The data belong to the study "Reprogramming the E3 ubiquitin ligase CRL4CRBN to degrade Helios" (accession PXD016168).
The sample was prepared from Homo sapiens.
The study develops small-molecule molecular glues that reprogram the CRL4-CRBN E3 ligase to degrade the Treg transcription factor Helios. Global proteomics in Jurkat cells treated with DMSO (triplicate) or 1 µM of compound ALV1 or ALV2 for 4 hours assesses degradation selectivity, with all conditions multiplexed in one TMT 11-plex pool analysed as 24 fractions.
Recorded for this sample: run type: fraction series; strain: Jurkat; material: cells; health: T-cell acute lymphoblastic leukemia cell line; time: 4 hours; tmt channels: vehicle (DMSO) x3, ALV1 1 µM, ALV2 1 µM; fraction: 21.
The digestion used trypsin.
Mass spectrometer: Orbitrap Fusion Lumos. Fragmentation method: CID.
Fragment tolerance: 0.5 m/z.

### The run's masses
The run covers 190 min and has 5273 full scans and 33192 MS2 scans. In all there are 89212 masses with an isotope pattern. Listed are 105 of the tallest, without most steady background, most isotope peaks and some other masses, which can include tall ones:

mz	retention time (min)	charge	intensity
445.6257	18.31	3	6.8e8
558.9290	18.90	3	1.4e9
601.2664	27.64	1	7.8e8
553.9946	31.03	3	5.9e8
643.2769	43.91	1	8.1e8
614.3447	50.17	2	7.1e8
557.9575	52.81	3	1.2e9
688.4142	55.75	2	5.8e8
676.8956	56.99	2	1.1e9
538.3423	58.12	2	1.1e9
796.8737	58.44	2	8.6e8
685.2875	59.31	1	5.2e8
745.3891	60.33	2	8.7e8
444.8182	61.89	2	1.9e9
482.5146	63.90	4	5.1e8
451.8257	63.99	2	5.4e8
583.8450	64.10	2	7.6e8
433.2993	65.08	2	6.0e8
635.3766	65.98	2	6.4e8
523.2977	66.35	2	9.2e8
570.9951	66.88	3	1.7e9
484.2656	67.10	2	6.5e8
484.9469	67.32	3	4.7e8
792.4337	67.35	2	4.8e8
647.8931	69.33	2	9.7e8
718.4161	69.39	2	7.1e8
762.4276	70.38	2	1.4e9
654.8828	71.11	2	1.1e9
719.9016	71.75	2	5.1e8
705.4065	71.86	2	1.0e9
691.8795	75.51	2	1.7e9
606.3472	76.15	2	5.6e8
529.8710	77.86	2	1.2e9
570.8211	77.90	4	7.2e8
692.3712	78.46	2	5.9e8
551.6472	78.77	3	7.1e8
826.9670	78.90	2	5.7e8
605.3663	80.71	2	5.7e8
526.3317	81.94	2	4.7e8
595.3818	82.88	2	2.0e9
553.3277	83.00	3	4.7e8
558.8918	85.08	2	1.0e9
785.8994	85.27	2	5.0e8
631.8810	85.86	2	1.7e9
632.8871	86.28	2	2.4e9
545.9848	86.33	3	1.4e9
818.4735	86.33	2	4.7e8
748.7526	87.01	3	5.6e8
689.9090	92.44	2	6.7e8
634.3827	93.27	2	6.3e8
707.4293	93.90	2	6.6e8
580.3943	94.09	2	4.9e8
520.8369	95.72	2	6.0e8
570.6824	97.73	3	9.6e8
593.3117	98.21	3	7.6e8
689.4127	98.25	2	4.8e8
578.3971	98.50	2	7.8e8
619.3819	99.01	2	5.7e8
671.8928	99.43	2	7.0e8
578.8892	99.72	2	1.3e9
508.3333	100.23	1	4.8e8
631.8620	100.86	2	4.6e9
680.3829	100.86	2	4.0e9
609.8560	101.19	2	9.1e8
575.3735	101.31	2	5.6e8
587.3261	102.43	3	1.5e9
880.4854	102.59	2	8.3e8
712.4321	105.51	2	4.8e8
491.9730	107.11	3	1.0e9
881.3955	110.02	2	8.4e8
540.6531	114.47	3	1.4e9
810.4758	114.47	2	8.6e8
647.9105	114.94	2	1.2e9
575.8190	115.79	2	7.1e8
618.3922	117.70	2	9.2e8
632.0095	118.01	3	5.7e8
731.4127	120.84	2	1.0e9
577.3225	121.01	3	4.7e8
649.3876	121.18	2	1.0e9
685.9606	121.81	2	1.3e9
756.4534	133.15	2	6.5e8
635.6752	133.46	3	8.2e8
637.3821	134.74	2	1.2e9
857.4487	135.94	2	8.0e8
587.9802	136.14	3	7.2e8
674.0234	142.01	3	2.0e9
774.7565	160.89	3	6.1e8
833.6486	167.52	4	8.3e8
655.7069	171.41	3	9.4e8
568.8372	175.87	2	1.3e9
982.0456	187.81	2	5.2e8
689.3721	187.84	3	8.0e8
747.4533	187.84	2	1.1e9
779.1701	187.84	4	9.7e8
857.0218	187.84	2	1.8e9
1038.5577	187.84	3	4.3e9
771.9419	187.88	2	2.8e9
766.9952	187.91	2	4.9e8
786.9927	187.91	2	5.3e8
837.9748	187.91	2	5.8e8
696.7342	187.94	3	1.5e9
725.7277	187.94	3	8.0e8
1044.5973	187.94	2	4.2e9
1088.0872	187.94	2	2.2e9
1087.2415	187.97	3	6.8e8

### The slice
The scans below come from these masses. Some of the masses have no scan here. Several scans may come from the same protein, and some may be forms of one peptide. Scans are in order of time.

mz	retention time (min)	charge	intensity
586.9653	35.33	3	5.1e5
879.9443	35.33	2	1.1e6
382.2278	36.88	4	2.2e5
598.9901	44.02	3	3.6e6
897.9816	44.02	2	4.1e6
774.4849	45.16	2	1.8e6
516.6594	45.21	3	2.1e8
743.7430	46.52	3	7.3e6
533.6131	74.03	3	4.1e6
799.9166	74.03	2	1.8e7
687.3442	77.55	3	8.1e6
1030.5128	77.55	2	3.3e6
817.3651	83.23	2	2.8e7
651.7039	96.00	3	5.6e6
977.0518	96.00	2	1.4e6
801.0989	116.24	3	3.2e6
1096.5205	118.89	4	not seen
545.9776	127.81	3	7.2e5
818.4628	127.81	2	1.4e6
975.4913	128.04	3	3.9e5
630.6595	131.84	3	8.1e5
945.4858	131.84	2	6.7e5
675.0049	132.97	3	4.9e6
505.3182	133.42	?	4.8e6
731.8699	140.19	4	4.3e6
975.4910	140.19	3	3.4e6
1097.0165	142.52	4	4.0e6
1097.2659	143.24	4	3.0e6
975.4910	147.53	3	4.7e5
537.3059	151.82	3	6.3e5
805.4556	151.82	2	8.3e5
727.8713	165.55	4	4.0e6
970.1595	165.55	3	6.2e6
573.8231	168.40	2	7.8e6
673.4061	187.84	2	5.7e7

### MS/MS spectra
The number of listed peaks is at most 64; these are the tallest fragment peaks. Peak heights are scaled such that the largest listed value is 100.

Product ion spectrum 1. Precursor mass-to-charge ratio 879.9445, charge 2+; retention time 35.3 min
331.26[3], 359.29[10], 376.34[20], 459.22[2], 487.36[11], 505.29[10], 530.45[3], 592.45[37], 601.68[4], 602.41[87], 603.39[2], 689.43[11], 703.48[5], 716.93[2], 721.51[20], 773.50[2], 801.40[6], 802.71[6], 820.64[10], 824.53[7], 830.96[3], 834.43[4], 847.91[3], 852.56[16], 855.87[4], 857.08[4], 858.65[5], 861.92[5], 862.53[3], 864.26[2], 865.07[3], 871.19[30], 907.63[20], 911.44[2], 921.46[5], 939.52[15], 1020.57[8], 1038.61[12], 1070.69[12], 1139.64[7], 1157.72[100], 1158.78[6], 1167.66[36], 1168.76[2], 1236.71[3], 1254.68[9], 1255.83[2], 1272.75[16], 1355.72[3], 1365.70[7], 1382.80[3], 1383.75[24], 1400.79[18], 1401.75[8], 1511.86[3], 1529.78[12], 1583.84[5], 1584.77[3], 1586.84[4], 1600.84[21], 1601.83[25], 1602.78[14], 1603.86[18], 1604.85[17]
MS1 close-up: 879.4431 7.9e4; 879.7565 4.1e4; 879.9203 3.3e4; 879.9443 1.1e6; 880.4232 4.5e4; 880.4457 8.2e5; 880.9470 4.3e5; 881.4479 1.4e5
Peaks accounted for: 376.34 y1 +K(tmt) | 505.29 y2 +E | 592.45 y3 +S | 721.51 y4 +E | 820.64 y5 +V | 907.63 y6 +S | 1070.69 y7 +Y | 1157.72 y8 +S | 1272.75 y9 +D | 1400.79 y10 +Q | 359.29 b1 +(tmt)-E | 487.36 b2 +Q | 602.41 b3 +D | 689.43 b4 +S | 852.56 b5 +Y | 939.52 b6 +S | 1038.61 b7 +V | 1167.66 b8 +E | 1254.68 b9 +S | 1383.75 b10 +E | 703.48 y4-H2O | 802.71 y5-H2O | 1382.80 y10-H2O | 834.43 b5-H2O | 921.46 b6-H2O | 1020.57 b7-H2O | 1236.71 b9-H2O | 1365.70 b10-H2O | 331.26 a1 | 824.53 a5 | 1355.72 a10 | 871.19 precursor-H2O²⁺ | 603.39 b3 isotope | 1158.78 y8 isotope | 1168.76 b8 isotope | 1401.75 y10 isotope
Peptide: (tmt)-EQDSYSVESEK(tmt), probability 99%
Source protein: Histone acetyltransferase KAT6A (KAT6A, Q92794)

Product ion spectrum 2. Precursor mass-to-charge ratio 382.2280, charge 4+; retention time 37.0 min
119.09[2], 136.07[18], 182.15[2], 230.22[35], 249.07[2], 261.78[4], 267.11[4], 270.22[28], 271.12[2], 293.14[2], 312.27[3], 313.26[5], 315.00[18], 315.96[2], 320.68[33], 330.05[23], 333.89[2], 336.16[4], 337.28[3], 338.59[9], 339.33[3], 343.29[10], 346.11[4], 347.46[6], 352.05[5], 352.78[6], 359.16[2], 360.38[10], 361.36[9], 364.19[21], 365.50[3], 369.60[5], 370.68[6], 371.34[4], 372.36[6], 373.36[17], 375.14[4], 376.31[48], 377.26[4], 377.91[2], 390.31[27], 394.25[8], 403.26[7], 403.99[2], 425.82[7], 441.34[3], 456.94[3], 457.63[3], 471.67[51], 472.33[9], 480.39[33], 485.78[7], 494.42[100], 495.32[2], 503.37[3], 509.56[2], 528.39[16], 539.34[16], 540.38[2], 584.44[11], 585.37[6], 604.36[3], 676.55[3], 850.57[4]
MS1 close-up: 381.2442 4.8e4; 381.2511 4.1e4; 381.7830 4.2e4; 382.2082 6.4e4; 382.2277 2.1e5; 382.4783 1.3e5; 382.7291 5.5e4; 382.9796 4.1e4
Peaks accounted for: 376.31 y1 +K(tmt) | 539.34 y2 +Y | 270.22 y2²⁺ | 676.55 y3 +H | 403.26 y4²⁺ +E | 471.67 y5²⁺ +H | 315.00 y5³⁺ | 528.39 y6²⁺ +L | 343.29 b1 +(tmt)-L | 584.44 b3 +QL | 850.57 b5 +HE | 425.82 b5²⁺ | 494.42 b6²⁺ +H | 330.05 b6³⁺ | 394.25 y4-H2O²⁺ | 136.07 Imm-Y | 377.26 y1 isotope | 540.38 y2 isotope
Peptide: (tmt)-LQLHEHYK(tmt), probability 99%
Source protein: Protein FAN (NSMAF, Q92636)

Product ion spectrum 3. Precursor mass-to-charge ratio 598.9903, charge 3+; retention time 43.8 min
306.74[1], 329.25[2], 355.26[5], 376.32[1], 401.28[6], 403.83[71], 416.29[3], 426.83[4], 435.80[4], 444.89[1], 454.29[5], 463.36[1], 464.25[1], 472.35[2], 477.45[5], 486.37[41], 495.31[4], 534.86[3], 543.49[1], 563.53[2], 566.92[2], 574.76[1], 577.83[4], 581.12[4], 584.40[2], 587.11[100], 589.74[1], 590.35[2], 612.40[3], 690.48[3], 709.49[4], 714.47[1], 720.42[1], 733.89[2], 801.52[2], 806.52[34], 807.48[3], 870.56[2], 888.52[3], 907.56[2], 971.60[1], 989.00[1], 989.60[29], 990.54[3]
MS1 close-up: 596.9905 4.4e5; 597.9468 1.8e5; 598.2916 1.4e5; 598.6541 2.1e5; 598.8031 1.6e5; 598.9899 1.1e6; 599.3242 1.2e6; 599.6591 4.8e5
Peaks accounted for: 416.29 y4 | 612.40 y6 +PV | 709.49 y7 +P | 355.26 y7²⁺ | 806.52 y8 +P | 403.83 y8²⁺ | 907.56 y9 +T | 888.52 b7 | 989.60 b8 +T | 495.31 b8²⁺ | 690.48 b12²⁺ | 870.56 b7-H2O | 486.37 b8-H2O²⁺ | 534.86 b9-H2O²⁺ | 807.48 y8 isotope | 990.54 b8 isotope
Peptide: (tmt)-ELAGNSSTPPPVSPGR, probability 99%
Source protein: B-cell lymphoma/leukemia 11B (BCL11B, Q9C0K0)

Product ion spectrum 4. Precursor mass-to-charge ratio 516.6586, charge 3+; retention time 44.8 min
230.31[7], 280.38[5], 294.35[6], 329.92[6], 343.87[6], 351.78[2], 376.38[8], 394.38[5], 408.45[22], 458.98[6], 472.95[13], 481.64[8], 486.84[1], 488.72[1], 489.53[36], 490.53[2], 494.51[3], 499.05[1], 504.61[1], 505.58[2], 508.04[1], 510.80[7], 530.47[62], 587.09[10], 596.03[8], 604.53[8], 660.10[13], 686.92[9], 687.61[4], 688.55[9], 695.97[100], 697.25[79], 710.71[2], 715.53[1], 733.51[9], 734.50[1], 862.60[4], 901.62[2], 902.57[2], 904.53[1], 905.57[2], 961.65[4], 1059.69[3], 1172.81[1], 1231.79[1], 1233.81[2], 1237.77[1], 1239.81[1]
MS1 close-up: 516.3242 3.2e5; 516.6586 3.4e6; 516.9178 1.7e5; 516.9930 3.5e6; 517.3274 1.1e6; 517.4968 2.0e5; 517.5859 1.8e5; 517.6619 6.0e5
Peaks accounted for: 376.38 y1 +K(tmt) | 489.53 y2 +L | 604.53 y3 +D | 733.51 y4 +E | 862.60 y5 +E | 961.65 y6 +V | 481.64 y6²⁺ | 294.35 b1²⁺ +(tmt)-K(tmt) | 343.87 b2²⁺ +V | 408.45 b3²⁺ +E | 472.95 b4²⁺ +E | 1059.69 b5 +D | 530.47 b5²⁺ | 1172.81 b6 +L | 587.09 b6²⁺ | 510.80 precursor-H2O³⁺ | 490.53 y2 isotope | 734.50 y4 isotope
Peptide: (tmt)-K(tmt)VEEDLK(tmt), probability 99%
Source protein: Hsc70-interacting protein (ST13, P50502) (or a close relative)

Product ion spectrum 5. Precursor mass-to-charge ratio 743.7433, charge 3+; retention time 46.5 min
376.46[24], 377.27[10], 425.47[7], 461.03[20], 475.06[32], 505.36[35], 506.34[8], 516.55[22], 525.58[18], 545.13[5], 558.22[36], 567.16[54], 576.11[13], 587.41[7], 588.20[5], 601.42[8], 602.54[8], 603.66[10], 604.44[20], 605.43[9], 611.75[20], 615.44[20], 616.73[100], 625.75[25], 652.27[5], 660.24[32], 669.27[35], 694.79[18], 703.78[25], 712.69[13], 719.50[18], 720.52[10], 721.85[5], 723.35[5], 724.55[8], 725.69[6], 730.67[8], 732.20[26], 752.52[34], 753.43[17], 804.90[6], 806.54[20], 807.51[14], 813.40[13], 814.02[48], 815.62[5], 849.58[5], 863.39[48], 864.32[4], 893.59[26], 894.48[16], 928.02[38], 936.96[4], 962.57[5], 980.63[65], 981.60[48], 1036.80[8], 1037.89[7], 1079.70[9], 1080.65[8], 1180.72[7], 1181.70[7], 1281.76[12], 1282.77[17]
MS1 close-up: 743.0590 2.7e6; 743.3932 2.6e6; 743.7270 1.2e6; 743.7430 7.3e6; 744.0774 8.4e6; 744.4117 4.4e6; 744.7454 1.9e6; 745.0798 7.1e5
Peaks accounted for: 376.46 y1 +K(tmt) | 505.36 y2 +E | 604.44 y3 +V | 719.50 y4 +D | 806.54 y5 +S | 893.59 y6 +S | 980.63 y7 +S | 1079.70 y8 +V | 1180.72 y9 +T | 1281.76 y10 +T | 615.44 b4 | 752.52 b5 +H | 849.58 b6 +P | 425.47 b6²⁺ | 475.06 b7²⁺ +V | 525.58 b8²⁺ +T | 576.11 b9²⁺ +T | 625.75 b10²⁺ +V | 669.27 b11²⁺ +S | 712.69 b12²⁺ +S | 813.40 b14²⁺ +SD | 863.39 b15²⁺ +V | 962.57 y7-H2O | 730.67 y12-H2O²⁺ | 724.55 a5 | 516.55 b8-H2O²⁺ or b3 | 506.34 y2 isotope | 605.43 y3 isotope | 720.52 y4 isotope | 753.43 b5 isotope | 894.48 y6 isotope | 981.60 y7 isotope | 1080.65 y8 isotope
Peptide: (tmt)-QGTVHPVTTVSSSDVEK(tmt), probability 99%
Source protein: Protein mono-ADP-ribosyltransferase PARP12 (PARP12, Q9H0J9)

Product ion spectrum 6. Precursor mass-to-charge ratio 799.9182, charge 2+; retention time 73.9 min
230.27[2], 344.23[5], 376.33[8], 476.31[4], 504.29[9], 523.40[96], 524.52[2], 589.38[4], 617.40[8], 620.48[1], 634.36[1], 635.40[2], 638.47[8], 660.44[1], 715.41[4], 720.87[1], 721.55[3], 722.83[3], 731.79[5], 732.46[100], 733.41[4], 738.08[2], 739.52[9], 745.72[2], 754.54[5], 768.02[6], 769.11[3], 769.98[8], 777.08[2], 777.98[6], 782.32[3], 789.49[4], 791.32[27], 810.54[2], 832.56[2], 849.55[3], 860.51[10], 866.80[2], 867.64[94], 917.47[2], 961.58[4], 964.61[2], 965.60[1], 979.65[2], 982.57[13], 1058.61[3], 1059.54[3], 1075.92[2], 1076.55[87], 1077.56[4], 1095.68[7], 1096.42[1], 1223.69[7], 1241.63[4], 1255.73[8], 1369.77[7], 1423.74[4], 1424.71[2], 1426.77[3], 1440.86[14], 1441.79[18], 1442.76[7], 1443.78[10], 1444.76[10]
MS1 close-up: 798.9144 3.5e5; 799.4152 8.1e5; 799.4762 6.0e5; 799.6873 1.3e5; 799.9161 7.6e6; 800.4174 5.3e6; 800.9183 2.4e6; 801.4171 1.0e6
Peaks accounted for: 376.33 y1 +K(tmt) | 523.40 y2 +F | 638.47 y3 +D | 739.52 y4 +T | 810.54 y5 +A | 867.64 y6 +G | 982.57 y7 +D | 1095.68 y8 +L | 1255.73 y9 +C(cam) | 344.23 b1 +(tmt)-N | 504.29 b2 +C(cam) | 617.40 b3 +L | 732.46 b4 +D | 789.49 b5 +G | 860.51 b6 +A | 961.58 b7 +T | 1076.55 b8 +D | 1223.69 b9 +F | 620.48 y3-H2O | 721.55 y4-H2O | 849.55 y6-H2O | 964.61 y7-H2O | 715.41 b4-NH3 | 1058.61 b8-H2O | 1059.54 b8-NH3 | 476.31 a2 | 589.38 a3 | 832.56 a6 | 791.32 precursor-H2O²⁺ | 524.52 y2 isotope | 733.41 b4 isotope | 1077.56 b8 isotope
Peptide: (tmt)-NC(cam)LDGATDFK(tmt), probability 99%
Source protein: Protein FAN (NSMAF, Q92636)

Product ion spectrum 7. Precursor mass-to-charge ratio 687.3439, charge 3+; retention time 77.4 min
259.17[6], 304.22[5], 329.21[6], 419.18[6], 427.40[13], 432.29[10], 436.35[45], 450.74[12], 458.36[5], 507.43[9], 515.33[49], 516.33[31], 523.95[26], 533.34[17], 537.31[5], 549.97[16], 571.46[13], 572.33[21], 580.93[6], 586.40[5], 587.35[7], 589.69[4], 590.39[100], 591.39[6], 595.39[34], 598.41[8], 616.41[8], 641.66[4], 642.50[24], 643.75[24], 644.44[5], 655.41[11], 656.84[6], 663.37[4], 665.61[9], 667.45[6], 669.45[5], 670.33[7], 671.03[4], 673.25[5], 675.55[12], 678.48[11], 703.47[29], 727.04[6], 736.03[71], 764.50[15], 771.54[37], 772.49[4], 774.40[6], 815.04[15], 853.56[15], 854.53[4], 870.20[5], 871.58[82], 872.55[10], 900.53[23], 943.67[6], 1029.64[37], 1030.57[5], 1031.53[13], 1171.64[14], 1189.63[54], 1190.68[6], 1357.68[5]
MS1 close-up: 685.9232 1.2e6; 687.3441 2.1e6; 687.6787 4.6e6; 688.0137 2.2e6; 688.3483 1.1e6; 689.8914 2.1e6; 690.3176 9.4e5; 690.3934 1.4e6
Peaks accounted for: 304.22 y2 +ER | 432.29 y3 +Q | 533.34 y4 +T | 590.39 y5 +G | 703.47 y6 +L | 774.40 y7 +A | 871.58 y8 +P | 436.35 y8²⁺ | 1031.53 y9 +C(cam) | 580.93 y10²⁺ +E | 458.36 b2 +(tmt)-EV | 571.46 b3 +L | 642.50 b4 +A | 771.54 b5 +E | 900.53 b6 +E | 1029.64 b7 +E | 1189.63 b8 +C(cam) | 595.39 b8²⁺ | 1357.68 b10 +PA | 736.03 b11²⁺ +L | 764.50 b12²⁺ +G | 815.04 b13²⁺ +T | 943.67 b15²⁺ +QE | 853.56 y8-H2O | 427.40 y8-H2O²⁺ | 507.43 y9-H2O²⁺ | 1171.64 b8-H2O | 586.40 b8-H2O²⁺ | 727.04 b11-H2O²⁺ | 870.20 b14-H2O²⁺ | 515.33 y4-H2O or b7²⁺ | 591.39 y5 isotope | 772.49 b5 isotope | 872.55 y8 isotope | 1030.57 b7 isotope | 1190.68 b8 isotope
Peptide: (tmt)-EVLAEEEC(cam)PALGTQER, probability 99%
Source protein: Zinc finger protein 316 (ZNF316, A6NFI3)

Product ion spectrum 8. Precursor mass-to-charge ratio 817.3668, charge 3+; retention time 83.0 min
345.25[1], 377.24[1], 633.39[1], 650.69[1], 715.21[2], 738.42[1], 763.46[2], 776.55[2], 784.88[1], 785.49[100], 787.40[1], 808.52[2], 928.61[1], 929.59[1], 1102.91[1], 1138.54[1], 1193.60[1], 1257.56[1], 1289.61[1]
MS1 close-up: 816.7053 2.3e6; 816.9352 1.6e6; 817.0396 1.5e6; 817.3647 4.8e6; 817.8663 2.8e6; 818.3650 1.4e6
Peaks accounted for: -
Peptide: (tmt)-LQ(deam)AWEADQQEEEEEEEAR via the M+1 peak, probability 20%; else (tmt)-LQAWEADQ(deam)QEEEEEEEAR via the M+1 peak, probability 20%; else (tmt)-LQAWEADQQ(deam)EEEEEEEAR via the M+1 peak, probability 20%
Source protein: Trichoplein keratin filament-binding protein (TCHP, Q9BT92), if the peptide is right

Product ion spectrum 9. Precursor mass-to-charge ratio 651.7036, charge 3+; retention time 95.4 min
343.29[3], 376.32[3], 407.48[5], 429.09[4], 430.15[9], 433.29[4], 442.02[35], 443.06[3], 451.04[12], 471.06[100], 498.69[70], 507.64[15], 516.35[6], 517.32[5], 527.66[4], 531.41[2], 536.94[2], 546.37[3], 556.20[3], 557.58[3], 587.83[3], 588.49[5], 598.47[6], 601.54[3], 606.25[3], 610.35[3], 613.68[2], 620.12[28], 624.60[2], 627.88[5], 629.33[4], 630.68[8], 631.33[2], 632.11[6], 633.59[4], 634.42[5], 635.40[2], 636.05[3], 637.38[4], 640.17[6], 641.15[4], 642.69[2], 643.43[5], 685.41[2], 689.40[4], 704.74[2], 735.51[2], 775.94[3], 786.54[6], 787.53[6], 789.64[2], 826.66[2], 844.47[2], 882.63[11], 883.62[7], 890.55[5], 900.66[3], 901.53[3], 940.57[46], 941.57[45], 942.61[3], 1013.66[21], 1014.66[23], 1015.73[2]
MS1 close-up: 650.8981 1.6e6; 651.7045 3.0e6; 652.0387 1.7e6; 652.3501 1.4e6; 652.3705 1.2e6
Peaks accounted for: 940.57 y8 | 471.06 y8²⁺ | 685.41 b4 | 900.66 b6 +QS | 451.04 b6²⁺ | 1013.66 b7 +L | 507.64 b7²⁺ | 882.63 b6-H2O | 498.69 b7-H2O²⁺ | 883.62 b6-H2O isotope
Peptide: (tmt)-TLLQQSLPPESQQVR, probability 85%
Source protein: ADP-ribosylation factor-binding protein GGA1 (GGA1, Q9UJY5)

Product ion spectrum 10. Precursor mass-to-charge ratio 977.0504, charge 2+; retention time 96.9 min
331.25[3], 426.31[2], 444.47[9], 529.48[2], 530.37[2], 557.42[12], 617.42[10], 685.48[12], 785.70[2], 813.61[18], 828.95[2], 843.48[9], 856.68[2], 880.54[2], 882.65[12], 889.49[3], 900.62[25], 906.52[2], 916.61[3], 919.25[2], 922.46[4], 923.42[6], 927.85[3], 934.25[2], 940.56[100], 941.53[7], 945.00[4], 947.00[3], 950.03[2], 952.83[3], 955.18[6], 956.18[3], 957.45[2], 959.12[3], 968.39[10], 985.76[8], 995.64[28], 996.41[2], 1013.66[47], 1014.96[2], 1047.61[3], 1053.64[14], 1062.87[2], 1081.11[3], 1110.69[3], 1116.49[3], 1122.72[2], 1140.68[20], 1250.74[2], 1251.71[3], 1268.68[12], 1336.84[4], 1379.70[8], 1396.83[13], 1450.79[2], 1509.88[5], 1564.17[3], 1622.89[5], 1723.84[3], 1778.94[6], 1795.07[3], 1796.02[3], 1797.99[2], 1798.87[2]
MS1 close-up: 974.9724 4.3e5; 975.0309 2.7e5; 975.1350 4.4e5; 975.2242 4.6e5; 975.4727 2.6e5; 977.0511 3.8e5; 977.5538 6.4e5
Same neutral mass as scan 9, at another charge. Recurring here: that scan's b4, b6, b7 and y8.
Peaks accounted for: 530.37 y4 | 617.42 y5 +S | 843.48 y7 +PE | 940.56 y8 +P | 1053.64 y9 +L | 1140.68 y10 +S | 1268.68 y11 +Q | 1396.83 y12 +Q | 1509.88 y13 +L | 1622.89 y14 +L | 331.25 b1 +(tmt)-T | 444.47 b2 +L | 557.42 b3 +L | 685.48 b4 +Q | 813.61 b5 +Q | 900.62 b6 +S | 1013.66 b7 +L | 1110.69 b8 +P | 1336.84 b10 +PE | 1778.94 b14 | 922.46 y8-H2O | 1122.72 y10-H2O | 1250.74 y11-H2O | 1251.71 y11-NH3 | 1379.70 y12-NH3 | 882.65 b6-H2O | 995.64 b7-H2O | 529.48 a3 | 985.76 a7 | 968.39 precursor-H2O²⁺ | 941.53 y8 isotope
Peptide: (tmt)-TLLQQSLPPESQQVR, probability 99%
Source protein: ADP-ribosylation factor-binding protein GGA1 (GGA1, Q9UJY5)

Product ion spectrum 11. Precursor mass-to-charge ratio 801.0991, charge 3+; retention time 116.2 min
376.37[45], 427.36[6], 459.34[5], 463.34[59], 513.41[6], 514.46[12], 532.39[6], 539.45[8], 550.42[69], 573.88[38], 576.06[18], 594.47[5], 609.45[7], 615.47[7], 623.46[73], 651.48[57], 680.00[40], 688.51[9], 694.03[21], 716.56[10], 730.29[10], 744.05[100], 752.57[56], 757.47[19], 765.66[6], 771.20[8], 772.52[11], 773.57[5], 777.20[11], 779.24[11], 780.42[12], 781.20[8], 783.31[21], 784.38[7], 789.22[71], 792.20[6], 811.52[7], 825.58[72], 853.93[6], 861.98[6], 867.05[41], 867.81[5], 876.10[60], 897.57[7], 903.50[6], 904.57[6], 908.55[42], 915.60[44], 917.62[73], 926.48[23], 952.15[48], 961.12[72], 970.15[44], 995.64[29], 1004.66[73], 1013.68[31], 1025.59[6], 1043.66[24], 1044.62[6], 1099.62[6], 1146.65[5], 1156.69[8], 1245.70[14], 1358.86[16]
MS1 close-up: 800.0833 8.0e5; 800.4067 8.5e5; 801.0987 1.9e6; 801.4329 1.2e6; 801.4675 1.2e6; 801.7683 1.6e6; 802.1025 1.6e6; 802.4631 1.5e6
Peaks accounted for: 376.37 y1 +K(tmt) | 463.34 y2 +S | 550.42 y3 +S | 651.48 y4 +T | 752.57 y5 +T | 915.60 y6 +Y | 1043.66 y7 +Q | 1156.69 y8 +I | 904.57 y13²⁺ | 594.47 b3 +(tmt)-HQV | 757.47 b4 +Y | 1146.65 b7 +PEY | 573.88 b7²⁺ | 1245.70 b8 +V | 623.46 b8²⁺ | 1358.86 b9 +I | 680.00 b9²⁺ | 744.05 b10²⁺ +Q | 825.58 b11²⁺ +Y | 876.10 b12²⁺ +T | 926.48 b13²⁺ +T | 970.15 b14²⁺ +S | 1013.68 b15²⁺ +S | 532.39 y3-H2O | 897.57 y6-H2O | 1025.59 y7-H2O | 765.66 y11-H2O²⁺ | 867.05 b12-H2O²⁺ | 917.62 b13-H2O²⁺ | 961.12 b14-H2O²⁺ | 1004.66 b15-H2O²⁺ | 1044.62 y7 isotope
Peptide: (tmt)-HQVYPEYVIQYTTSSK(tmt), probability 99%
Source protein: Protein mono-ADP-ribosyltransferase PARP12 (PARP12, Q9H0J9)

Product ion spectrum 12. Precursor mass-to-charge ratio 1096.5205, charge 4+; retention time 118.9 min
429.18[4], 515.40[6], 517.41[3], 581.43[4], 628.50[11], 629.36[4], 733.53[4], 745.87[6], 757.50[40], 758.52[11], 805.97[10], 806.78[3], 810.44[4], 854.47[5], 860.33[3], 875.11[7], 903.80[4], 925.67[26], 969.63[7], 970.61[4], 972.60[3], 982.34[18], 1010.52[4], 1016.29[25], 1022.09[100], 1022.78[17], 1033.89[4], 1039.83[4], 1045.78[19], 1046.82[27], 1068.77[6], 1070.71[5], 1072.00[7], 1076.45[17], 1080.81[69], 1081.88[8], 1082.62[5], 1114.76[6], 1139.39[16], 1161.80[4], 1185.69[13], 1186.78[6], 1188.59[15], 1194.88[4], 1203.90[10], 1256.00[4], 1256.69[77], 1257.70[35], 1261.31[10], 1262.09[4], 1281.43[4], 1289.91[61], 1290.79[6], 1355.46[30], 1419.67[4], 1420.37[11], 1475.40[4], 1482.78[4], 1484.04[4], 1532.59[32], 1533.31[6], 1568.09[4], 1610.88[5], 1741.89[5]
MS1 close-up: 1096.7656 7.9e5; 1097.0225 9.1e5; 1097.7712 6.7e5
Peaks accounted for: 733.53 y2 +K(tmt)K(tmt) | 1033.89 y5 +AND | 517.41 y5²⁺ | 1161.80 y6 +Q | 581.43 y6²⁺ | 515.40 b3 +(tmt)-EGV | 628.50 b4 +I | 757.50 b5 +E | 854.47 b6 +P | 969.63 b7 +D | 1070.71 b8 +T | 1185.69 b9 +D | 1256.69 b10 +A | 1610.88 b13 +PQE | 805.97 b13²⁺ | 1741.89 b14 +M | 1022.09 b17²⁺ +GDE | 629.36 b4 isotope | 758.52 b5 isotope | 970.61 b7 isotope | 1186.78 b9 isotope | 1257.70 b10 isotope
Peptide: (tmt)-EGVIEPDTDAPQEMGDENAEITEEM(ox)MDQANDK(tmt)K(tmt), probability 45%; else (tmt)-EGVIEPDTDAPQEMGDENAEITEEMM(ox)DQANDK(tmt)K(tmt), probability 35%; else (tmt)-EGVIEPDTDAPQEM(ox)GDENAEITEEMMDQANDK(tmt)K(tmt), probability 5%
These differ only in where the modification sits.
Source protein: Hsc70-interacting protein (ST13, P50502)

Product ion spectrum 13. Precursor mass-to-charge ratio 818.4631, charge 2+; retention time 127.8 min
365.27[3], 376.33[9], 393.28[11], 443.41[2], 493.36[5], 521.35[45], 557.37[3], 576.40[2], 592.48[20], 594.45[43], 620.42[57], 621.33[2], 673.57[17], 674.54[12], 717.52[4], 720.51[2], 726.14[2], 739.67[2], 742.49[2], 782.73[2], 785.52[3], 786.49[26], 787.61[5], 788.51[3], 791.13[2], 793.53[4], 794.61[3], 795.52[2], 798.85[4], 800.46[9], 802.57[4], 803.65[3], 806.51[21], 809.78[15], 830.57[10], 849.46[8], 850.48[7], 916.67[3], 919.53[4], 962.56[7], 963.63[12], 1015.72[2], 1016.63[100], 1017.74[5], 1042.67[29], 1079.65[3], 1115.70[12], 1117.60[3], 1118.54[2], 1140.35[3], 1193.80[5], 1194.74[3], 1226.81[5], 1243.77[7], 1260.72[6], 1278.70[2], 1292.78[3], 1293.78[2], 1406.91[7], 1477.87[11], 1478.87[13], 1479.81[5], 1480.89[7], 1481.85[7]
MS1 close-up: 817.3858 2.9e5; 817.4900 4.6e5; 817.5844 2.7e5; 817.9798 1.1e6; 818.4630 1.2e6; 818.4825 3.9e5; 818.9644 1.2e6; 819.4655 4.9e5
Peaks accounted for: 376.33 y1 +K(tmt) | 594.45 y3 +SM | 806.51 y5 +PD | 919.53 y6 +L | 1016.63 y7 +P | 1115.70 y8 +V | 393.28 b1 +(tmt)-Y | 521.35 b2 +Q | 620.42 b3 +V | 717.52 b4 +P | 830.57 b5 +L | 1042.67 b7 +PD | 1260.72 b9 +SM | 576.40 y3-H2O | 1226.81 y9-NH3 | 365.27 a1 | 493.36 a2 | 592.48 a3 | 802.57 a5 | 809.78 precursor-H2O²⁺ | 621.33 b3 isotope | 1017.74 y7 isotope
Peptide: (tmt)-YQVPLPDSMK(tmt), probability 99%
Source protein: Trans-acting T-cell-specific transcription factor GATA-3 (GATA3, P23771)

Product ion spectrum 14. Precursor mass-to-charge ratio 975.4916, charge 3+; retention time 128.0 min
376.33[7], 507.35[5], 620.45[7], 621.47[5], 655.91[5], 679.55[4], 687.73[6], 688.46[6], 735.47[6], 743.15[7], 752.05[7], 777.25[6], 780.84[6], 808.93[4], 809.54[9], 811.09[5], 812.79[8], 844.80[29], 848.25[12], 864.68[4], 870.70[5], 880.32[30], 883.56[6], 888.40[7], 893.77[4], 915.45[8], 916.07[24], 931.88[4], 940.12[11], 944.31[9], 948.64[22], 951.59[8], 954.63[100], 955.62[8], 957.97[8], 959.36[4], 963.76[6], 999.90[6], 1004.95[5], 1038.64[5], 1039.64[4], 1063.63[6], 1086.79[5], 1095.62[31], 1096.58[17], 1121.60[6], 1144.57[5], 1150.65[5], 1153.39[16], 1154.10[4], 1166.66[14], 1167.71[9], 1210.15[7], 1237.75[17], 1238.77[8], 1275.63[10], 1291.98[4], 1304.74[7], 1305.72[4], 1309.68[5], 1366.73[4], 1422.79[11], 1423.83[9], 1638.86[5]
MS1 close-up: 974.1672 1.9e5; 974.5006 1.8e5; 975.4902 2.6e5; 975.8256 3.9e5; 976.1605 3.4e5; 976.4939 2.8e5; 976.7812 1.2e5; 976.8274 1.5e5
Peaks accounted for: 376.33 y1 +K(tmt) | 507.35 y2 +M | 620.45 y3 +L | 735.47 y4 +D | 951.59 y6 +SE | 1038.64 y7 +S | 1095.62 y8 +G | 1166.66 y9 +A | 1237.75 y10 +A | 1422.79 y13 +GGA | 1004.95 y18²⁺ | 1063.63 b7 | 1150.65 b8 +S | 752.05 b11²⁺ +HSQ | 808.93 b13²⁺ +GG | 844.80 b14²⁺ +A | 880.32 b15²⁺ +A | 915.45 b16²⁺ +A | 944.31 b17²⁺ +G | 1153.39 b21²⁺ | 1096.58 y8 isotope | 1167.71 y9 isotope | 1238.77 y10 isotope | 1423.83 y13 isotope
Peptide: (tmt)-LLTEMVM(ox)SHSQGGAAAGSSEDLMK(tmt), probability 90%; else (tmt)-LLTEM(ox)VMSHSQGGAAAGSSEDLMK(tmt), probability 5%
These differ only in where the modification sits.
Source protein: ADP-ribosylation factor-binding protein GGA1 (GGA1, Q9UJY5)

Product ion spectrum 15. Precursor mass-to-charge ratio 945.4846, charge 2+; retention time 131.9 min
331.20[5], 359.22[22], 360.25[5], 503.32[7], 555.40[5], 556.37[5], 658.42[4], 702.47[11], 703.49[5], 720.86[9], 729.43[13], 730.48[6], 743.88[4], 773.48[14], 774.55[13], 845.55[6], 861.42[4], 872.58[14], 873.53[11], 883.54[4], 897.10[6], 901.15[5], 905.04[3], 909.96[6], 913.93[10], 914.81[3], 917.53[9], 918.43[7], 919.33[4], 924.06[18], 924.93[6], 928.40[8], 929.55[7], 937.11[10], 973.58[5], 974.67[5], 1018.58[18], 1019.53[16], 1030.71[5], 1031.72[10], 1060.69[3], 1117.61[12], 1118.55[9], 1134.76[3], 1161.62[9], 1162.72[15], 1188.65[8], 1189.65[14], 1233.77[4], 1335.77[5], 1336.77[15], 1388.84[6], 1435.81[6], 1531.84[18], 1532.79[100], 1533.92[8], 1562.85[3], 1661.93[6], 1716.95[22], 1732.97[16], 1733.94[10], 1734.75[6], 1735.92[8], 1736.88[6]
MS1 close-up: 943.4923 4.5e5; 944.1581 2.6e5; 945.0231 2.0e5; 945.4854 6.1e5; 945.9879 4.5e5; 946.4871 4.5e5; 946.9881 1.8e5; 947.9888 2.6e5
Peaks accounted for: 503.32 y4 | 729.43 y6 +PE | 917.53 y8 +GM | 1018.58 y9 +T | 1117.61 y10 +V | 1188.65 y11 +A | 1335.77 y12 +F | 1531.84 y14 +PV | 359.22 b1 +(tmt)-E | 555.40 b3 +PV | 702.47 b4 +F | 773.48 b5 +A | 872.58 b6 +V | 973.58 b7 +T | 1030.71 b8 +G | 1161.62 b9 +M | 331.20 a1 | 360.25 b1 isotope | 703.49 b4 isotope | 730.48 y6 isotope | 1118.55 y10 isotope
Peptide: (tmt)-EPVFAVTGMPENVDR, probability 99%
Source protein: RNA-binding protein MEX3D (MEX3D, Q86XN8)

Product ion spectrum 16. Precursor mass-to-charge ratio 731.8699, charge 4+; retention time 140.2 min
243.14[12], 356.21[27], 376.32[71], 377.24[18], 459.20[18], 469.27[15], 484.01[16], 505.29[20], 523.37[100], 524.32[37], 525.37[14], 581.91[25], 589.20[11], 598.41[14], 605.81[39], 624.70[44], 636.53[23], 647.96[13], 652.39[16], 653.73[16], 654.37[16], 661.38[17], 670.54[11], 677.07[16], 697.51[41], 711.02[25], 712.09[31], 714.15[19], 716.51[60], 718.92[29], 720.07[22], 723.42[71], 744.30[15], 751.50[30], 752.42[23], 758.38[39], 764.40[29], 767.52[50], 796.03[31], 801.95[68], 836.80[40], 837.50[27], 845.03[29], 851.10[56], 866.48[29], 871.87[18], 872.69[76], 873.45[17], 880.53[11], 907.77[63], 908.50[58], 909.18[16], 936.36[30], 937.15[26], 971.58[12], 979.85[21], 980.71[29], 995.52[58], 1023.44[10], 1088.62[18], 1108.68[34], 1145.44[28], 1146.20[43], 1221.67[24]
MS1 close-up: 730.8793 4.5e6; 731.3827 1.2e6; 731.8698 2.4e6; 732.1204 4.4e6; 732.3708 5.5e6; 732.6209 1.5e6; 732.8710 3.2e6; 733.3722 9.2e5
Peaks accounted for: 376.32 y1 +K(tmt) | 523.37 y2 +M(ox) | 636.53 y3 +L | 751.50 y4 +D | 880.53 y5 +E | 670.54 y18³⁺ | 836.80 b14²⁺ | 871.87 b15²⁺ +A | 907.77 b16²⁺ +A | 936.36 b17²⁺ +G | 979.85 b18²⁺ +S | 1023.44 b19²⁺ +S | 1145.44 b21²⁺ +ED | 505.29 y2-H2O | 711.02 y13-H2O²⁺ | 377.24 y1 isotope | 524.32 y2 isotope
Peptide: (tmt)-LLTEMVMSHSQGGAAAGSSEDLM(ox)K(tmt), probability 99%
Source protein: ADP-ribosylation factor-binding protein GGA1 (GGA1, Q9UJY5)

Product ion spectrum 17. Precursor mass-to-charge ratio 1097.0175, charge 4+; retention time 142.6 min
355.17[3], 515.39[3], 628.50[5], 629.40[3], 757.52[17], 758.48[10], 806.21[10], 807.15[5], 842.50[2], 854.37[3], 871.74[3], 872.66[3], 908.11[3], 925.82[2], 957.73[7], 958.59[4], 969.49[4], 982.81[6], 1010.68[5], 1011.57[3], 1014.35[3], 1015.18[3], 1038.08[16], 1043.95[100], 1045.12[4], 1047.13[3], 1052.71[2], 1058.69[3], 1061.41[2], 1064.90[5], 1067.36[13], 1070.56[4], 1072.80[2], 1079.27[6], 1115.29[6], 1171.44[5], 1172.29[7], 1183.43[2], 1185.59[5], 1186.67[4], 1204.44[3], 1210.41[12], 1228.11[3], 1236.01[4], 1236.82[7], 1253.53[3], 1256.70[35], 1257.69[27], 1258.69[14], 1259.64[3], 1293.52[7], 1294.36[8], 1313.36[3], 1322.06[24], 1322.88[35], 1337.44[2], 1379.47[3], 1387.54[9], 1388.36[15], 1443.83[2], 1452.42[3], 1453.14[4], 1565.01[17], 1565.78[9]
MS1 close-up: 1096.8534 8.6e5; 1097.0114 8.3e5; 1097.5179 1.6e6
Peaks accounted for: 842.50 y10²⁺ | 1322.06 y19²⁺ | 1387.54 y20²⁺ +M | 1452.42 y21²⁺ +E | 1565.01 y23²⁺ +PQ | 1043.95 y23³⁺ | 1067.36 y24³⁺ +A | 515.39 b3 +(tmt)-EGV | 628.50 b4 +I | 757.52 b5 +E | 969.49 b7 +PD | 1185.59 b9 +TD | 1256.70 b10 +A | 806.21 b13²⁺ +PQE | 1115.29 b19²⁺ | 1052.71 b8-H2O | 758.48 b5 isotope | 1257.69 b10 isotope
Peptide: (tmt)-EGVIEPDTDAPQEMGDEN(deam)AEITEEMM(ox)DQANDK(tmt)K(tmt) via the M+1 peak, probability 50%; else (tmt)-EGVIEPDTDAPQEMGDENAEITEEMM(ox)DQAN(deam)DK(tmt)K(tmt) via the M+1 peak, probability 15%; else (tmt)-EGVIEPDTDAPQEMGDENAEITEEMM(ox)DQANDK(tmt)K(tmt) via the M+2 peak, probability 10%; else (tmt)-EGVIEPDTDAPQEMGDENAEITEEM(ox)MDQANDK(tmt)K(tmt) via the M+2 peak, probability 10%
Source protein: Hsc70-interacting protein (ST13, P50502)

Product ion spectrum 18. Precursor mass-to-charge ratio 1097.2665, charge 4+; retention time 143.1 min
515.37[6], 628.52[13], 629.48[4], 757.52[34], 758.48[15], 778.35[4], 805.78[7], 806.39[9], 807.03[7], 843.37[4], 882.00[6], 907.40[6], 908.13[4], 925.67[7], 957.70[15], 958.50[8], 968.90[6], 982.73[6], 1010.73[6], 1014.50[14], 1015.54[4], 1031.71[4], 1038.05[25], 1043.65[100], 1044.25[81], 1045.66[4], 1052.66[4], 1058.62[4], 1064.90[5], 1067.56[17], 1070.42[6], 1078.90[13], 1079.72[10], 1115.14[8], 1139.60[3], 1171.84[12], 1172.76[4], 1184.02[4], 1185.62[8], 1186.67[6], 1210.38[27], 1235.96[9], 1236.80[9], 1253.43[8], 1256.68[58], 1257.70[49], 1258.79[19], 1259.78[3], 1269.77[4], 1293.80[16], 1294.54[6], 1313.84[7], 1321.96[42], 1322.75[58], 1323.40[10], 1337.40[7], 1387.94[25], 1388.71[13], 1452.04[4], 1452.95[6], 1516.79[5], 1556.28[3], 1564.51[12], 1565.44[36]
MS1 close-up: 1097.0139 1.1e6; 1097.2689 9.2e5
Peaks accounted for: 1014.50 y13²⁺ | 1171.84 y16²⁺ +NAE | 1293.80 y18²⁺ +DE | 1321.96 y19²⁺ +G | 1387.94 y20²⁺ +M | 1043.65 y23³⁺ +PQE | 1067.56 y24³⁺ +A | 515.37 b3 +(tmt)-EGV | 628.52 b4 +I | 757.52 b5 +E | 1185.62 b9 | 1256.68 b10 +A | 957.70 b16²⁺ | 1052.66 b8-H2O | 1078.90 b18²⁺ or y14²⁺ | 1235.96 b21²⁺ or y17²⁺ | 629.48 b4 isotope | 758.48 b5 isotope | 1186.67 b9 isotope | 1257.70 b10 isotope
Peptide: (tmt)-EGVIEPDTDAPQEMGDENAEITEEMM(ox)DQAN(deam)DK(tmt)K(tmt) via the M+2 peak, probability 60%; else (tmt)-EGVIEPDTDAPQEMGDENAEITEEMM(ox)DQ(deam)ANDK(tmt)K(tmt) via the M+2 peak, probability 25%; else (tmt)-EGVIEPDTDAPQEMGDEN(deam)AEITEEMM(ox)DQANDK(tmt)K(tmt) via the M+2 peak, probability 5%
Source protein: Hsc70-interacting protein (ST13, P50502)

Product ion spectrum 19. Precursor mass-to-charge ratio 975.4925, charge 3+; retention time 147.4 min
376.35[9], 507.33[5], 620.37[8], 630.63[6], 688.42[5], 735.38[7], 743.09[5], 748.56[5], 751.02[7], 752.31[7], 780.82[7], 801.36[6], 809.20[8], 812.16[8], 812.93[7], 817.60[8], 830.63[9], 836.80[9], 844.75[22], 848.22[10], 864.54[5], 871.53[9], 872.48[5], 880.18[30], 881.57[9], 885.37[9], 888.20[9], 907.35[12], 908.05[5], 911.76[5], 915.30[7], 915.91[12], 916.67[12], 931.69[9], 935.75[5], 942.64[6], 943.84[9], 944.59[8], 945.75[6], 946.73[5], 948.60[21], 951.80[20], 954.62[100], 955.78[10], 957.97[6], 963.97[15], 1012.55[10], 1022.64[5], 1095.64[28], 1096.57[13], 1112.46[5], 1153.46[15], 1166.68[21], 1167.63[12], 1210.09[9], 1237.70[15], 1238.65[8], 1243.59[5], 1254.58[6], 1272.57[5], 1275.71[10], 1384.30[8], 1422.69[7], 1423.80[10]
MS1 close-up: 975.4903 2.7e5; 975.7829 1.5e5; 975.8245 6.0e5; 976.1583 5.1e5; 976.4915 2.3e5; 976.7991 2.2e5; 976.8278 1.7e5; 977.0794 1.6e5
Same precursor as scan 14, but 19 min later. Recurring here: that scan's y1, y2, y3, y4, y8, y9, y10 and y13.
Peaks accounted for: 376.35 y1 +K(tmt) | 507.33 y2 +M | 620.37 y3 +L | 735.38 y4 +D | 864.54 y5 +E | 1095.64 y8 +GSS | 1166.68 y9 +A | 1237.70 y10 +A | 1422.69 y13 +GGA | 888.20 y16²⁺ +HSQ | 931.69 y17²⁺ +S | 817.60 b5 | 809.20 b13²⁺ | 844.75 b14²⁺ +A | 880.18 b15²⁺ +A | 915.91 b16²⁺ +A | 1153.46 b21²⁺ | 1096.57 y8 isotope | 1167.63 y9 isotope | 1238.65 y10 isotope
Peptide: (tmt)-LLTEMVM(ox)SHSQGGAAAGSSEDLMK(tmt), probability 95%
Source protein: ADP-ribosylation factor-binding protein GGA1 (GGA1, Q9UJY5)

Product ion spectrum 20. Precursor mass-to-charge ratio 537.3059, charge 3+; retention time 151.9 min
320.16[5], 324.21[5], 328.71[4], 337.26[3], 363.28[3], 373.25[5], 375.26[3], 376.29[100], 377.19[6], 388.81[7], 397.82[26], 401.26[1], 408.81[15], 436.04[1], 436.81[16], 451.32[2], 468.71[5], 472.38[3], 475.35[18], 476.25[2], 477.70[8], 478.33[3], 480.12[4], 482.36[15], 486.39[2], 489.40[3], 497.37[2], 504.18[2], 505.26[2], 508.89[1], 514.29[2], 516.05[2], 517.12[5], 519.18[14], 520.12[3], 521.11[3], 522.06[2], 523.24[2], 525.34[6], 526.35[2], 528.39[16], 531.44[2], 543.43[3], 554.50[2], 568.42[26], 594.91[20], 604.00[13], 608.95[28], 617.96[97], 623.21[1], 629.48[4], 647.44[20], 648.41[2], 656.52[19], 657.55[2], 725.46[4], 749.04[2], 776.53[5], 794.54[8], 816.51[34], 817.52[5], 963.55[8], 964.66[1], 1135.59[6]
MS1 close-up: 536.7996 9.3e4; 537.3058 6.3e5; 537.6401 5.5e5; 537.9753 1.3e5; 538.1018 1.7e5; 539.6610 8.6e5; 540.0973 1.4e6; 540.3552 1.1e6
Peaks accounted for: 376.29 y1 +K(tmt) | 475.35 y2 +V | 647.44 y4 +DG | 324.21 y4²⁺ | 794.54 y5 +F | 397.82 y5²⁺ | 477.70 y6²⁺ +C(cam) | 472.38 b2 +(tmt)-LE | 543.43 b3 +A | 656.52 b4 +L | 816.51 b5 +C(cam) | 408.81 b5²⁺ | 963.55 b6 +F | 482.36 b6²⁺ | 1135.59 b8 +DG | 568.42 b8²⁺ | 617.96 b9²⁺ +V | 629.48 y4-H2O | 776.53 y5-H2O | 388.81 y5-H2O²⁺ | 608.95 b9-H2O²⁺ | 377.19 y1 isotope | 476.25 y2 isotope | 648.41 y4 isotope | 657.55 b4 isotope | 817.52 b5 isotope | 964.66 b6 isotope
Peptide: (tmt)-LEALC(cam)FDGVK(tmt), probability 99%
Source protein: Eukaryotic translation initiation factor 1A, Y-chromosomal (EIF1AY, O14602)

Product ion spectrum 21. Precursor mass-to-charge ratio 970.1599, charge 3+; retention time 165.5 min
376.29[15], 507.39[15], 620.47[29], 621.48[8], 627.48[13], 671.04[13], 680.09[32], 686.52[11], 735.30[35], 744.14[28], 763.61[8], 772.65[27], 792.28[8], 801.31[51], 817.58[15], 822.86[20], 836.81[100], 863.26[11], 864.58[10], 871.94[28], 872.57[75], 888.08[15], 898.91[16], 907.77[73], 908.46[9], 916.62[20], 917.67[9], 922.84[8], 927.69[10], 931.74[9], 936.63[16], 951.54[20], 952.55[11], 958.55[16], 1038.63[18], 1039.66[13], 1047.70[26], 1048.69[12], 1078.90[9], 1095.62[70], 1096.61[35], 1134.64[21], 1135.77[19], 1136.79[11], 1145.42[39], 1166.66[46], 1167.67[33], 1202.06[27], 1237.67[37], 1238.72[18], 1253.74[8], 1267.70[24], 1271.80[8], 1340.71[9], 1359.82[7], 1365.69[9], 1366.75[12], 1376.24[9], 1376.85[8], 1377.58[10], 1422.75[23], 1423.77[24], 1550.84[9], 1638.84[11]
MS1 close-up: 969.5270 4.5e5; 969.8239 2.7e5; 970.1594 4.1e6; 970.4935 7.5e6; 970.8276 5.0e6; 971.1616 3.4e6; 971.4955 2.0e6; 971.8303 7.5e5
Against scan 16, this peptide measures about 15.99 Da lighter. The peaks in common include scan 16's b14²⁺, b15²⁺, b16²⁺, b21²⁺ and y1. Shifted by that mass: that scan's y2 to 507.39, y3 to 620.47, y4 to 735.30, y5 to 864.58.
Peaks accounted for: 376.29 y1 +K(tmt) | 507.39 y2 +M | 620.47 y3 +L | 735.30 y4 +D | 864.58 y5 +E | 951.54 y6 +S | 1038.63 y7 +S | 1095.62 y8 +G | 1166.66 y9 +A | 1237.67 y10 +A | 1365.69 y12 +GA | 1422.75 y13 +G | 1550.84 y14 +Q | 888.08 y16²⁺ +HS | 931.74 y17²⁺ +S | 686.52 b4 | 817.58 b5 +M | 916.62 b6 +V | 1047.70 b7 +M | 1134.64 b8 +S | 1271.80 b9 +H | 680.09 b10²⁺ +S | 744.14 b11²⁺ +Q | 772.65 b12²⁺ +G | 801.31 b13²⁺ +G | 836.81 b14²⁺ +A | 871.94 b15²⁺ +A | 907.77 b16²⁺ +A | 1145.42 b21²⁺ | 1202.06 b22²⁺ +L | 1253.74 b9-H2O | 1340.71 b10-H2O | 763.61 b12-H2O²⁺ | 621.48 y3 isotope | 917.67 b6 isotope | 952.55 y6 isotope | 1039.66 y7 isotope | 1048.69 b7 isotope | 1096.61 y8 isotope | 1135.77 b8 isotope | 1167.67 y9 isotope | 1238.72 y10 isotope | 1423.77 y13 isotope
Peptide: (tmt)-LLTEMVMSHSQGGAAAGSSEDLMK(tmt), probability 99%
Source protein: ADP-ribosylation factor-binding protein GGA1 (GGA1, Q9UJY5)

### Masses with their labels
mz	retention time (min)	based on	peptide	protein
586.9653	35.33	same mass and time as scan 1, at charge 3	(tmt)-EQDSYSVESEK(tmt)	KAT6A
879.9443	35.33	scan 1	(tmt)-EQDSYSVESEK(tmt)	KAT6A
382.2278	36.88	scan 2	(tmt)-LQLHEHYK(tmt)	NSMAF
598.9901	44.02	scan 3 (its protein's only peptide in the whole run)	(tmt)-ELAGNSSTPPPVSPGR	BCL11B (rests on one peptide)
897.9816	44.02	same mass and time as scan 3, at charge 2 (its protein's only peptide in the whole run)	(tmt)-ELAGNSSTPPPVSPGR	BCL11B (rests on one peptide)
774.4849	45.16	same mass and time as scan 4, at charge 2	(tmt)-K(tmt)VEEDLK(tmt)	ST13 (or a close relative)
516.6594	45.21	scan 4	(tmt)-K(tmt)VEEDLK(tmt)	ST13 (or a close relative)
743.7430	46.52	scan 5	(tmt)-QGTVHPVTTVSSSDVEK(tmt)	PARP12
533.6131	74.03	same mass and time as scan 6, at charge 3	(tmt)-NC(cam)LDGATDFK(tmt)	NSMAF
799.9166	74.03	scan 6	(tmt)-NC(cam)LDGATDFK(tmt)	NSMAF
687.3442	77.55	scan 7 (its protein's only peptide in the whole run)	(tmt)-EVLAEEEC(cam)PALGTQER	ZNF316 (rests on one peptide)
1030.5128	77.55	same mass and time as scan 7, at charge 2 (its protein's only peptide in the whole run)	(tmt)-EVLAEEEC(cam)PALGTQER	ZNF316 (rests on one peptide)
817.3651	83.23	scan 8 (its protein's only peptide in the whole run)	(tmt)-LQ(deam)AWEADQQEEEEEEEAR via the M+1 peak (only a guess)	TCHP, if the peptide is right (rests on one peptide)
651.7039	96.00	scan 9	(tmt)-TLLQQSLPPESQQVR	GGA1
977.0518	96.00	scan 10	(tmt)-TLLQQSLPPESQQVR	GGA1
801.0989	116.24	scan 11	(tmt)-HQVYPEYVIQYTTSSK(tmt)	PARP12
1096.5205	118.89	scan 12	(tmt)-EGVIEPDTDAPQEMGDENAEITEEM(ox)MDQANDK(tmt)K(tmt) (site uncertain)	ST13
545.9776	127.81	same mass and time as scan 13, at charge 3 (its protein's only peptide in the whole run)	(tmt)-YQVPLPDSMK(tmt)	GATA3 (rests on one peptide)
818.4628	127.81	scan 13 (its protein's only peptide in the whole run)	(tmt)-YQVPLPDSMK(tmt)	GATA3 (rests on one peptide)
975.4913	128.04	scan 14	(tmt)-LLTEMVM(ox)SHSQGGAAAGSSEDLMK(tmt) (site uncertain)	GGA1
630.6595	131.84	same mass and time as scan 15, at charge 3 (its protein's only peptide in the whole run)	(tmt)-EPVFAVTGMPENVDR	MEX3D (rests on one peptide)
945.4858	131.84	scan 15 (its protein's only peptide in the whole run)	(tmt)-EPVFAVTGMPENVDR	MEX3D (rests on one peptide)
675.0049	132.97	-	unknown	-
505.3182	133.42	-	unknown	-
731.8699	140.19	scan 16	(tmt)-LLTEMVMSHSQGGAAAGSSEDLM(ox)K(tmt)	GGA1
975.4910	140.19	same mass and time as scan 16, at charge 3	(tmt)-LLTEMVMSHSQGGAAAGSSEDLM(ox)K(tmt)	GGA1
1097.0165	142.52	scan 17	(tmt)-EGVIEPDTDAPQEMGDEN(deam)AEITEEMM(ox)DQANDK(tmt)K(tmt) via the M+1 peak (modification uncertain)	ST13
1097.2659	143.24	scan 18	(tmt)-EGVIEPDTDAPQEMGDENAEITEEMM(ox)DQAN(deam)DK(tmt)K(tmt) via the M+2 peak (uncertain)	ST13
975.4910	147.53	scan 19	(tmt)-LLTEMVM(ox)SHSQGGAAAGSSEDLMK(tmt)	GGA1
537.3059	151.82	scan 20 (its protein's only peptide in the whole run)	(tmt)-LEALC(cam)FDGVK(tmt)	EIF1AY (rests on one peptide)
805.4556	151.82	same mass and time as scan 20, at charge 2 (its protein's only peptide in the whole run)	(tmt)-LEALC(cam)FDGVK(tmt)	EIF1AY (rests on one peptide)
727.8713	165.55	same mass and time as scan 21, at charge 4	(tmt)-LLTEMVMSHSQGGAAAGSSEDLMK(tmt)	GGA1
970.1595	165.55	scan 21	(tmt)-LLTEMVMSHSQGGAAAGSSEDLMK(tmt)	GGA1
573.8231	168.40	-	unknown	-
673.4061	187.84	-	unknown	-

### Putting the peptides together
- Scans 2 and 6: 2 peptides of Protein FAN (NSMAF, Q92636). These scans cover residues 434-443 and 620-627 of its 917 residues.
- Scans 4, 12, 17 and 18: 2 peptides of Hsc70-interacting protein (ST13, P50502). These scans cover residues 64-70 and 86-118 of its 369 residues. 1 of the peptides could also come from a close relative.
- Scans 5 and 11: 2 peptides of Protein mono-ADP-ribosyltransferase PARP12 (PARP12, Q9H0J9). These scans cover residues 394-410 and 667-682 of its 701 residues.
- Scans 9, 10, 14, 16, 19 and 21: 2 peptides of ADP-ribosylation factor-binding protein GGA1 (GGA1, Q9UJY5). These scans cover residues 227-250 and 429-443 of its 639 residues.